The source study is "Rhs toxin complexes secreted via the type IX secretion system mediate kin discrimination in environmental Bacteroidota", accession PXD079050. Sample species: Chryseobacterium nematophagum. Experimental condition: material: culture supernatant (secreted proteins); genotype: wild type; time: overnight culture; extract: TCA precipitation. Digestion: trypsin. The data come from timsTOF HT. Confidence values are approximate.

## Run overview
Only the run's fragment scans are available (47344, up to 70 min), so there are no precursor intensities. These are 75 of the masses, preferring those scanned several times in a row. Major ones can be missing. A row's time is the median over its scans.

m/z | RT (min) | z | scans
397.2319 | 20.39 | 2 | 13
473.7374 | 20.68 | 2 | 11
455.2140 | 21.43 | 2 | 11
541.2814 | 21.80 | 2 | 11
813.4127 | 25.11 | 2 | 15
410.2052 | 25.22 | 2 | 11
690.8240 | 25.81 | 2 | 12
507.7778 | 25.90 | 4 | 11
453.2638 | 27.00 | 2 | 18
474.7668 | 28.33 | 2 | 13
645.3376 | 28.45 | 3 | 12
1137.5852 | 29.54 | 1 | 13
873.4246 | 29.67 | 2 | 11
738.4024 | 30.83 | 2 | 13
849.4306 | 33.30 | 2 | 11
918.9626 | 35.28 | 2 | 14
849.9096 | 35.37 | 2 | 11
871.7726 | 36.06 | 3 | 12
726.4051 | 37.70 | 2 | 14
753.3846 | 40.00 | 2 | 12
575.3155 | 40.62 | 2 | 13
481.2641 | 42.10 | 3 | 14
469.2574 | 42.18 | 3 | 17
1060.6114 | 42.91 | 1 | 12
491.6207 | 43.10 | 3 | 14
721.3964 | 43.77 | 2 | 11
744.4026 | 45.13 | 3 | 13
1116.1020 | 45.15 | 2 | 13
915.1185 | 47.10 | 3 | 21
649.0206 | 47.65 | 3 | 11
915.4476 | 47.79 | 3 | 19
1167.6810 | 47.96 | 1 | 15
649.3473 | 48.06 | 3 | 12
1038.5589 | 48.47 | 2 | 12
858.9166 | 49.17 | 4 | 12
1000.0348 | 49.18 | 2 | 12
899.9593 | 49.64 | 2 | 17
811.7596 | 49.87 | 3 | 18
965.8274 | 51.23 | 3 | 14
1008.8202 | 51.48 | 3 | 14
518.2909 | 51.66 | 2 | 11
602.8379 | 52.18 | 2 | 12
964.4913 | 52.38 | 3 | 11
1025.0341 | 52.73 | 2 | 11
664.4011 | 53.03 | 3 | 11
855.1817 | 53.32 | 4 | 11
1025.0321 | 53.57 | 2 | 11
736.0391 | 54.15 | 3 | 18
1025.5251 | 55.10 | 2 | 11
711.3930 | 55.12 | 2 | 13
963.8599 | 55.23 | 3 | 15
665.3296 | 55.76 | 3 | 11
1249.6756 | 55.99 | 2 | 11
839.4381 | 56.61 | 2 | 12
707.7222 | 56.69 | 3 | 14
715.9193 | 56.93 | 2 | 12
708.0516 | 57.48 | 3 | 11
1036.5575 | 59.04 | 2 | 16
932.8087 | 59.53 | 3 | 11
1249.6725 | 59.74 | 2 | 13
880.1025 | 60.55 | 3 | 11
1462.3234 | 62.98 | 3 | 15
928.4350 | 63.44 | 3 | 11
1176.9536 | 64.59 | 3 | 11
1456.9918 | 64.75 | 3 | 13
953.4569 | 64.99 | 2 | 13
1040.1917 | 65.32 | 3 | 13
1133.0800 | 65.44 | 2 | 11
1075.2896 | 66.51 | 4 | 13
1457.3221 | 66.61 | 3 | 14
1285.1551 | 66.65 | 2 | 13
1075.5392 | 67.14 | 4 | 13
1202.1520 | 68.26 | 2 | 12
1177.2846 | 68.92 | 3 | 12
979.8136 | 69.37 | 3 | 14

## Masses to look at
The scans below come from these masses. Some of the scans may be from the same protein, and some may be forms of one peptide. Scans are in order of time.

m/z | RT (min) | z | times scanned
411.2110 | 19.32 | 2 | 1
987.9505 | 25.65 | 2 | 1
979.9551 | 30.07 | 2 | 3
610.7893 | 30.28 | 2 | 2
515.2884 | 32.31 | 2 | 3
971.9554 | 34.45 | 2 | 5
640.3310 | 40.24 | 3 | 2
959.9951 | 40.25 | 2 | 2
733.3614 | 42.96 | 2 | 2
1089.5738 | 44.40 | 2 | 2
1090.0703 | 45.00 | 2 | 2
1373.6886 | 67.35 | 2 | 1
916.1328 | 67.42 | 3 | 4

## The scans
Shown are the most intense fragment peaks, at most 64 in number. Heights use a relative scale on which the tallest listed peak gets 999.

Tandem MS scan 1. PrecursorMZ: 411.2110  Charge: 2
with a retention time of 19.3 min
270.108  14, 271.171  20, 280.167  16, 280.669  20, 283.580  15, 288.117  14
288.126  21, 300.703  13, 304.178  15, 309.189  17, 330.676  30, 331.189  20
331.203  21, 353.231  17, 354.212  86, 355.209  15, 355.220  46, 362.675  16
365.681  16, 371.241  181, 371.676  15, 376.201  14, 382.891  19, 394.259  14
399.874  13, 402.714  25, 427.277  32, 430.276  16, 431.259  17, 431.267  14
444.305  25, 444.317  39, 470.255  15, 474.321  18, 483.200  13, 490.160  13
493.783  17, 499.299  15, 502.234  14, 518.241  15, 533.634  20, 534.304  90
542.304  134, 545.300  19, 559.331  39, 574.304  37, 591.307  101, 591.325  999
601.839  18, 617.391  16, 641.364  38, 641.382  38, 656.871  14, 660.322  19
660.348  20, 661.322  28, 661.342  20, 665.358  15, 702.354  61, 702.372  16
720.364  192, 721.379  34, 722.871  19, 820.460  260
Annotation:
591.325 y5
720.364 y6
371.241 y3
534.304 y4
354.212 y3-NH3
702.354 y6-H2O
574.304 y5-NH3
353.231 y3-H2O
270.108 b3-H2O
288.117 b3
Interpretation: TEGYPVR, probability 99%
Protein: Fibrobacter succinogenes major paralogous domain-containing protein (D1632_06880, A0A3M7LBJ6)

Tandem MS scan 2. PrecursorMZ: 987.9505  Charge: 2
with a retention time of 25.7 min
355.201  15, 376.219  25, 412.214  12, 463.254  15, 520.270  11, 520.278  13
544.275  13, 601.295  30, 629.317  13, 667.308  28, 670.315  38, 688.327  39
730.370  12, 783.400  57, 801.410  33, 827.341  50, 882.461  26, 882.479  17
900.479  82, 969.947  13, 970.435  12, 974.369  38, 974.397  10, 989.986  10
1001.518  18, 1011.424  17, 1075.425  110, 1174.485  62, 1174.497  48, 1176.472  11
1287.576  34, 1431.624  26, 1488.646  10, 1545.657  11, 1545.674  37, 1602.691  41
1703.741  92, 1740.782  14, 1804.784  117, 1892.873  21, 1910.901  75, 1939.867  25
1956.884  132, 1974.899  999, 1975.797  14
Annotation:
1974.899 precursor
1804.784 y19
1075.425 y10
1703.741 y18
900.479 b11
1174.485 y11
783.400 b10-H2O
827.341 y8
1602.691 y17
688.327 b9
670.315 b9-H2O
974.369 y9
1545.674 y16
1287.576 y12
801.410 b10
601.295 b8
667.308 y7
1431.624 y14
882.461 b11-H2O
376.219 y4
1001.518 b12
1011.424 y10-CH4SO
355.201 b4-H2O
463.254 y5
1740.782 y19-CH4SO
544.275 b7
412.214 b5-H2O
520.270 y6
1488.646 y15
Interpretation: AVTTGGGGSIVTM(ox)C(cam)M(ox)GSGATK, probability 99%
Protein: Fibrobacter succinogenes major paralogous domain-containing protein (D1632_06880, A0A3M7LBJ6)

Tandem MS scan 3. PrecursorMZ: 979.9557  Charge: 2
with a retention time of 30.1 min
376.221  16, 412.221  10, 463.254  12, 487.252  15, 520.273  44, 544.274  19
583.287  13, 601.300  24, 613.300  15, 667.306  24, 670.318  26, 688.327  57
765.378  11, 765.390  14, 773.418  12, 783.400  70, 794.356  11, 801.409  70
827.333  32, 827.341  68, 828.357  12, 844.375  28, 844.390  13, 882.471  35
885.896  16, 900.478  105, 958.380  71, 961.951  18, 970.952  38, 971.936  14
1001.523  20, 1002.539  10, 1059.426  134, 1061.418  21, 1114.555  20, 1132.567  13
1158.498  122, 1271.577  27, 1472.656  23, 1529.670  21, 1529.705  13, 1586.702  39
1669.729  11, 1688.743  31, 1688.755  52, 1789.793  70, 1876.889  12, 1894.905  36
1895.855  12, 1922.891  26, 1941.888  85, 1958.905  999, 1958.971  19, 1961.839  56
Against scan 2, this peptide measures about 15.99 Da lighter. The peaks in common include scan 2's b10, b11, b12, y4, y5, y6, y7 and y8. Moved by the same mass: that scan's y9 to 958.380, y10 to 1059.426, y11 to 1158.498, y12 to 1271.577, y15 to 1472.656.
Annotation:
1958.905 precursor
1059.426 y10
1158.498 y11
900.478 b11
958.380 y9
783.400 b10-H2O
801.409 b10
827.341 y8
688.327 b9
520.273 y6
1586.702 y17
970.952 precursor-H2O 2+
882.471 b11-H2O
844.375 y18 2+
1271.577 y12
670.318 b9-H2O
667.306 y7
601.300 b8
1472.656 y15
1529.670 y16
1114.555 b13-H2O
1001.523 b12
544.274 b7
376.221 y4
885.896 y19-H2O 2+
487.252 b6
1132.567 b13
583.287 b8-H2O
463.254 y5
773.418 a10
1669.729 y18-H2O
412.221 b5-H2O
Interpretation: AVTTGGGGSIVTMC(cam)M(ox)GSGATK, probability 99%
Protein: Fibrobacter succinogenes major paralogous domain-containing protein (D1632_06880, A0A3M7LBJ6)

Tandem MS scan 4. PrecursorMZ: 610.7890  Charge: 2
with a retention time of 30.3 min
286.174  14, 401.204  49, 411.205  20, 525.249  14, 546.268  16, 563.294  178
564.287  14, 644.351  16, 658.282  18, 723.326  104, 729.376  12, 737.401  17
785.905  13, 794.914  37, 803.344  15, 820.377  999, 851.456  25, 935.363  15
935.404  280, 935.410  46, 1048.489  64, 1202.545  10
Annotation:
820.377 y7
935.404 y8
563.294 y5
723.326 y6
1048.489 y9
401.204 b4
658.282 b6
546.268 y5-NH3
803.344 y7-NH3
286.174 b3
Interpretation: TAIDPC(cam)PSGFR, probability 99%
Protein: Fibrobacter succinogenes major paralogous domain-containing protein (D1632_06880, A0A3M7LBJ6)

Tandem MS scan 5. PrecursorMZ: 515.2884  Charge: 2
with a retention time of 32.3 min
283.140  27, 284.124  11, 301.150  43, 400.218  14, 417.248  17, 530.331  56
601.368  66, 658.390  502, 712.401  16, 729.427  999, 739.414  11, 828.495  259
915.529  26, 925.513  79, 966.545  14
Annotation:
729.427 y7
658.390 y6
828.495 y8
601.368 y5
530.331 y4
301.150 b3
283.140 b3-H2O
915.529 y9
417.248 y3
712.401 y7-NH3
400.218 y3-NH3
284.124 b3-NH3
Interpretation: NSVAGALLER, probability 99%
Protein: Fibrobacter succinogenes major paralogous domain-containing protein (D1632_06880, A0A3M7LBJ6)

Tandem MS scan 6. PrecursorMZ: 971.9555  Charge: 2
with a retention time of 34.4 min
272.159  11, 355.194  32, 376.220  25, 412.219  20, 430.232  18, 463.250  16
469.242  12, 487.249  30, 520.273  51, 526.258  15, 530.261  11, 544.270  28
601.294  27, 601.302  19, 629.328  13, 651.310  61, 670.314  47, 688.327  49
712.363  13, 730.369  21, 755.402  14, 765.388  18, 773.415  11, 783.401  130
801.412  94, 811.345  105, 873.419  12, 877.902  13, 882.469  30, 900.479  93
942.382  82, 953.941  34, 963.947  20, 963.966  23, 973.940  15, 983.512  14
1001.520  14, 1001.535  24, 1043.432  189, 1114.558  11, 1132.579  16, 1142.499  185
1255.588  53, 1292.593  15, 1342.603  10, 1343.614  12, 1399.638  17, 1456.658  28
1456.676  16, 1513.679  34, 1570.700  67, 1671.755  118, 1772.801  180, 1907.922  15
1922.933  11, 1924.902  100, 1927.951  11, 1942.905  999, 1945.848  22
Compared with scan 3, the neutral mass is about 16.00 Da lighter. The peaks in common include that scan's b9, b10, b11, b12, b13, y4, y5 and y6. Shifted by that mass: scan 3's y7 to 651.310, y8 to 811.345, y9 to 942.382, y10 to 1043.432, y11 to 1142.499.
Annotation:
1942.905 precursor
1043.432 y10
1142.499 y11
1772.801 y19
783.401 b10-H2O
1671.755 y18
811.345 y8
801.412 b10
900.479 b11
942.382 y9
1570.700 y17
651.310 y7
1255.588 y12
520.273 y6
688.327 b9
670.314 b9-H2O
1513.679 y16
355.194 b4-H2O
487.249 b6
882.469 b11-H2O
1456.658 y15
544.270 b7
601.294 b8
376.220 y4
412.219 b5-H2O
430.232 b5
1399.638 y14
463.250 y5
1132.579 b13
526.258 b7-H2O
1292.593 b14
983.512 b12-H2O
1001.520 b12
877.902 y19-H2O 2+
469.242 b6-H2O
1343.614 y13 isotope
1114.558 b13-H2O
272.159 b3
773.415 a10
1342.603 y13
Interpretation: AVTTGGGGSIVTMC(cam)MGSGATK, probability 99%
Protein: Fibrobacter succinogenes major paralogous domain-containing protein (D1632_06880, A0A3M7LBJ6)

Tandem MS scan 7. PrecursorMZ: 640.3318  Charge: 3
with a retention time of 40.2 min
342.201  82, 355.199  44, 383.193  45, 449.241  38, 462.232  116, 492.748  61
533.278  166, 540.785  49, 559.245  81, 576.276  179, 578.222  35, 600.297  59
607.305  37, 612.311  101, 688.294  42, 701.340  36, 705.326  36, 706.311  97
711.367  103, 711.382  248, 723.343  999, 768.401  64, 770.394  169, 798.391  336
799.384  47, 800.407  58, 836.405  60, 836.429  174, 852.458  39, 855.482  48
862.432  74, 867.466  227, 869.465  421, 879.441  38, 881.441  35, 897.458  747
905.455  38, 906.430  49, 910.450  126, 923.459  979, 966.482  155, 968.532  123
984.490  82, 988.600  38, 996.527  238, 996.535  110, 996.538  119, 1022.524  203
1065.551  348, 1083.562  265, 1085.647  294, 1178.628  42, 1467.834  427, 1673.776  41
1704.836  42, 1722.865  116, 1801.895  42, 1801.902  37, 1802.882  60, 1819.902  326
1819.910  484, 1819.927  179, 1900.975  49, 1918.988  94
Annotation:
723.343 y6
923.459 y8
897.458 b7
1819.910 y15
869.465 a7
1065.551 b9-H2O
798.391 PTRQEW internal
1083.562 b9
711.382 b6
996.527 b8
1022.524 y9
576.276 y5
836.429 y7
533.278 b9-H2O 2+
910.450 y15 2+
968.532 a8
462.232 y4
1722.865 y14
612.311 PTRQE internal
706.311 y6-NH3
1918.988 precursor
559.245 y5-NH3
1802.882 y15-NH3
906.430 y8-NH3
1178.628 b10-H2O
1704.836 y14-H2O
1801.895 y15-H2O
905.455 y8-H2O
879.441 b7-H2O
607.305 y15 3+
705.326 y6-H2O
Interpretation: VPTRQEWVSIFNNSNK, probability 99%
Protein: Fibrobacter succinogenes major paralogous domain-containing protein (D1632_06880, A0A3M7LBJ6)

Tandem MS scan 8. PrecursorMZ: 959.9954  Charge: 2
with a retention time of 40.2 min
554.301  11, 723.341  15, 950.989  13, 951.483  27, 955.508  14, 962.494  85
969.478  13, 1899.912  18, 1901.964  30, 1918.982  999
Annotation:
1918.982 precursor
951.483 precursor-NH3 2+
723.341 y6
950.989 precursor-H2O 2+
Interpretation: VPTRQEWVSIFNNSNK, probability 60%
Protein: Fibrobacter succinogenes major paralogous domain-containing protein (D1632_06880, A0A3M7LBJ6), if the peptide is right

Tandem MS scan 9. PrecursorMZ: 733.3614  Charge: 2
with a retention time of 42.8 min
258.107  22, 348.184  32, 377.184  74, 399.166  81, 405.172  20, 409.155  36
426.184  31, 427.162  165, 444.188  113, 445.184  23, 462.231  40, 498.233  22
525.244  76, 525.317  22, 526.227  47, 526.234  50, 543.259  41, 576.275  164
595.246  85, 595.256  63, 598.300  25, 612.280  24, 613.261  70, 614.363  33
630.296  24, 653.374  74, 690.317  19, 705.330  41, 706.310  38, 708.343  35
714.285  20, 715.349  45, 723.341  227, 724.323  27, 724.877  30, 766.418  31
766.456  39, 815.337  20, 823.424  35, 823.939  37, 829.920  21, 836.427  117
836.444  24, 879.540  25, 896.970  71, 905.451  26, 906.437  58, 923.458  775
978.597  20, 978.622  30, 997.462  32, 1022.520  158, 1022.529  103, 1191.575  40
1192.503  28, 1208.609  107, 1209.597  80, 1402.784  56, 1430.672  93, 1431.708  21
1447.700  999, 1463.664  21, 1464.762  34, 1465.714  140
Compared with scan 7, this peptide measures about 453.27 Da lighter. Recurring here: that scan's y4, y5, y6, y7, y8 and y9. Shifted by that mass: that scan's b7 to 444.188 (b3 here), b8 to 543.259 (b4 here).
Annotation:
923.458 y8
723.341 y6
427.162 b3-NH3
576.275 y5
1465.714 precursor
836.427 y7
444.188 b3
1208.609 y10
1022.529 y9
525.244 b4-H2O
613.261 b5-NH3
906.437 y8-NH3
526.227 b4-NH3
705.330 y6-H2O
543.259 b4
1191.575 y10-NH3
462.231 y4
706.310 y6-NH3
348.184 y3
905.451 y8-H2O
612.280 b5-H2O
258.107 b2
Interpretation: QEWVSIFNNSNK, probability 99%
Protein: Fibrobacter succinogenes major paralogous domain-containing protein (D1632_06880, A0A3M7LBJ6)

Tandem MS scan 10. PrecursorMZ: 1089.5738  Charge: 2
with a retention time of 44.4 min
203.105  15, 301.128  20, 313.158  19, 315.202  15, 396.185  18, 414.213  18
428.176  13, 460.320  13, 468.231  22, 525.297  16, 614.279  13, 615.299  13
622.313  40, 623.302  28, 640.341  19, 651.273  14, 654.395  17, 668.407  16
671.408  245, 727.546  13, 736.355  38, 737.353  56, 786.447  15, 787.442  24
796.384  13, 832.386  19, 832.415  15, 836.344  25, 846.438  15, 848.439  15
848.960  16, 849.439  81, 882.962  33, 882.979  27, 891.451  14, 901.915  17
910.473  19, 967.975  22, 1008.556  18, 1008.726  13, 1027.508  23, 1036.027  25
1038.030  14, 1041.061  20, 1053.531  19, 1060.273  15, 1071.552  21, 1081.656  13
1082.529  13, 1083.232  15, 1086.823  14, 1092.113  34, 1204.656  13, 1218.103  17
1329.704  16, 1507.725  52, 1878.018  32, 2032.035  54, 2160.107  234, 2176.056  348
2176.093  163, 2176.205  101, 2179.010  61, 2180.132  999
Annotation:
671.408 y6
849.439 b7
2032.035 b19
1507.725 b14
622.313 b5
736.355 b6
882.962 y17 2+
1878.018 y18
468.231 b4-NH3
301.128 b2
414.213 b3
901.915 b17-NH3 2+
1329.704 y13
832.415 b7-NH3
786.447 y7
460.320 y4
428.176 DPNT internal
Interpretation: NWLAHNLGANTSLDPNTLVK, probability 90%
Protein: Fibrobacter succinogenes major paralogous domain-containing protein (D1632_06880, A0A3M7LBJ6)

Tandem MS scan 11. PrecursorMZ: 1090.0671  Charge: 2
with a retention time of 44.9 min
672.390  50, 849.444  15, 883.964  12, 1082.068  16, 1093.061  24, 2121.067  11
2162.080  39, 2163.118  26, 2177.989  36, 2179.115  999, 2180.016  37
Annotation:
2179.115 precursor
672.390 y6
849.444 b7
Interpretation: NWLAHNLGANTSLDPN(deam)TLVK, probability 45%
Protein: Fibrobacter succinogenes major paralogous domain-containing protein (D1632_06880, A0A3M7LBJ6), if the peptide is right

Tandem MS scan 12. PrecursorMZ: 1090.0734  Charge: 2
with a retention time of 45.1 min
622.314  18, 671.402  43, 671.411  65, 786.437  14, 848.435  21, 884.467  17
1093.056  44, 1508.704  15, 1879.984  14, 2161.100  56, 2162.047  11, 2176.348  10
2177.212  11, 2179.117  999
Annotation:
671.411 y6
622.314 b5
786.437 y7
Interpretation: NWLAHNLGANTSLDPNTLVK picked at isotope +1, probability 25%; else NWLAHN(deam)LGANTSLDPNTLVK, probability 20%; else NWLAHNLGAN(deam)TSLDPNTLVK, probability 15%
Protein: Fibrobacter succinogenes major paralogous domain-containing protein (D1632_06880, A0A3M7LBJ6), if the peptide is right

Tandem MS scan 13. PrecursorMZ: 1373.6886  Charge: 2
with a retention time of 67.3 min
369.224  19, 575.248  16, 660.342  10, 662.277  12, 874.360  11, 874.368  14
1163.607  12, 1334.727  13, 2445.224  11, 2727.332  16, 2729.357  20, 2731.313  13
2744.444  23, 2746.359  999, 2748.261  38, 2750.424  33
Annotation:
2746.359 precursor
369.224 y3
575.248 b6
662.277 b7
1163.607 y11
2445.224 y24
874.360 b9
660.342 y6
Interpretation: IGMGTN(deam)SPDPSAILDLTSTTLGFSPPR, probability 85%
Protein: Fibrobacter succinogenes major paralogous domain-containing protein (D1632_06880, A0A3M7LBJ6)

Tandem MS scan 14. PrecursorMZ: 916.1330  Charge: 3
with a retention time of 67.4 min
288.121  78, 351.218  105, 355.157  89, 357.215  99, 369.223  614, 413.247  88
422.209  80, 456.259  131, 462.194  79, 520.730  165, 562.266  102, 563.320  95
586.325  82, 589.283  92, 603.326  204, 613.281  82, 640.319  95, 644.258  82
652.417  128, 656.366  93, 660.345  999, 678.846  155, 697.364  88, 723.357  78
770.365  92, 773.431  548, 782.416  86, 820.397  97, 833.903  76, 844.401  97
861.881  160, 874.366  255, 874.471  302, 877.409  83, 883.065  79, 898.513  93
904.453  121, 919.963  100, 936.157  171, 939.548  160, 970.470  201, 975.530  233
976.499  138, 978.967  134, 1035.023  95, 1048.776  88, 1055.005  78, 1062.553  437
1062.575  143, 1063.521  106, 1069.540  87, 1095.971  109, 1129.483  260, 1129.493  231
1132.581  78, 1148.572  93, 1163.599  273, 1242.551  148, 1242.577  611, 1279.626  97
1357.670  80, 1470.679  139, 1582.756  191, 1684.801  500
Same neutral mass as scan 13, at another charge and at about the same time. Recurring here: scan 13's b9, y3, y6 and y11.
Annotation:
660.345 y6
369.223 y3
1242.577 b13
773.431 y7
1684.801 b17
1062.553 y10
874.471 y8
1163.599 y11
1129.483 b12
874.366 b9
975.530 y9
603.326 y5
1470.679 b15
456.259 y4
1279.626 y25-H2O 2+
644.258 b7-H2O
Interpretation: IGMGTN(deam)SPDPSAILDLTSTTLGFSPPR, probability 90%
Protein: Fibrobacter succinogenes major paralogous domain-containing protein (D1632_06880, A0A3M7LBJ6)

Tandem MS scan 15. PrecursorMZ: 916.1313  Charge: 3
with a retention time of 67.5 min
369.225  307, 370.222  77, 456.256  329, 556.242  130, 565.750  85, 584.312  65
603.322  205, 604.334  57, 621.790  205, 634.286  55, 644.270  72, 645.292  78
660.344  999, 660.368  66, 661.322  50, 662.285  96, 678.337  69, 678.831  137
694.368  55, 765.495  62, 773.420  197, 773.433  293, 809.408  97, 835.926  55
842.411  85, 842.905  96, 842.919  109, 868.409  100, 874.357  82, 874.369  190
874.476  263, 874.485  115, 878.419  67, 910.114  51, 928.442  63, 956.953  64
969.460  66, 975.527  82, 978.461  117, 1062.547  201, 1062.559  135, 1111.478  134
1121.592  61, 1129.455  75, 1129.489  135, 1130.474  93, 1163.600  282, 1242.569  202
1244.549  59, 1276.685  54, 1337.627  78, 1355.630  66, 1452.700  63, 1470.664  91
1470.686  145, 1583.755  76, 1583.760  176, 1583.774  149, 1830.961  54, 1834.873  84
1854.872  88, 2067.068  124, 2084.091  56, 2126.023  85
Same precursor as scan 14 and at about the same time. Shared peaks include scan 14's y4, y5, y6, y7, y8, y9, y10 and y11.
Annotation:
660.344 y6
456.256 y4
369.225 y3
773.433 y7
1163.600 y11
874.476 y8
603.322 y5
1242.569 b13
1583.760 b16
1470.686 b15
1062.559 y10
1129.489 b12
1111.478 b12-H2O
2067.068 y20-H2O
662.285 b7
1854.872 b19-H2O
2126.023 b22-H2O
975.527 y9
874.357 b9
1337.627 b14-H2O
644.270 b7-H2O
1355.630 b14
634.286 a7
1276.685 y12
910.114 precursor-H2O 3+
Interpretation: IGMGTN(deam)SPDPSAILDLTSTTLGFSPPR, probability 90%
Protein: Fibrobacter succinogenes major paralogous domain-containing protein (D1632_06880, A0A3M7LBJ6)

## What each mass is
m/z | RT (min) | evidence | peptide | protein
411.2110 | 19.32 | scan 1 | TEGYPVR | Fibrobacter succinogenes major paralogous domain-containing protein (A0A3M7LBJ6)
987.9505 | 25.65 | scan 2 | AVTTGGGGSIVTM(ox)C(cam)M(ox)GSGATK | Fibrobacter succinogenes major paralogous domain-containing protein (A0A3M7LBJ6)
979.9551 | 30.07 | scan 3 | AVTTGGGGSIVTMC(cam)M(ox)GSGATK | Fibrobacter succinogenes major paralogous domain-containing protein (A0A3M7LBJ6)
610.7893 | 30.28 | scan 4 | TAIDPC(cam)PSGFR | Fibrobacter succinogenes major paralogous domain-containing protein (A0A3M7LBJ6)
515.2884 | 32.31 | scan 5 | NSVAGALLER | Fibrobacter succinogenes major paralogous domain-containing protein (A0A3M7LBJ6)
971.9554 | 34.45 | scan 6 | AVTTGGGGSIVTMC(cam)MGSGATK | Fibrobacter succinogenes major paralogous domain-containing protein (A0A3M7LBJ6)
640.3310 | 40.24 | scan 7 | VPTRQEWVSIFNNSNK | Fibrobacter succinogenes major paralogous domain-containing protein (A0A3M7LBJ6)
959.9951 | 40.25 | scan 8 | VPTRQEWVSIFNNSNK (uncertain) | Fibrobacter succinogenes major paralogous domain-containing protein (A0A3M7LBJ6), if the peptide is right
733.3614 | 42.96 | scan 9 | QEWVSIFNNSNK | Fibrobacter succinogenes major paralogous domain-containing protein (A0A3M7LBJ6)
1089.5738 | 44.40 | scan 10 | NWLAHNLGANTSLDPNTLVK | Fibrobacter succinogenes major paralogous domain-containing protein (A0A3M7LBJ6)
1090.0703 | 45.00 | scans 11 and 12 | NWLAHNLGANTSLDPN(deam)TLVK (only a guess) | Fibrobacter succinogenes major paralogous domain-containing protein (A0A3M7LBJ6), if the peptide is right
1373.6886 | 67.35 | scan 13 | IGMGTN(deam)SPDPSAILDLTSTTLGFSPPR | Fibrobacter succinogenes major paralogous domain-containing protein (A0A3M7LBJ6)
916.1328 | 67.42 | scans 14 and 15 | IGMGTN(deam)SPDPSAILDLTSTTLGFSPPR | Fibrobacter succinogenes major paralogous domain-containing protein (A0A3M7LBJ6)

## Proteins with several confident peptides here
- Scans 1, 2, 3, 4, 5, 6, 7, 9, 10, 13, 14 and 15: 8 peptides of Fibrobacter succinogenes major paralogous domain-containing protein (D1632_06880, A0A3M7LBJ6). These scans cover residues 143-169, 423-463, 512-538, 575-584 and 620-626 of its 630 residues. Scans 8, 11 and 12 may belong here too.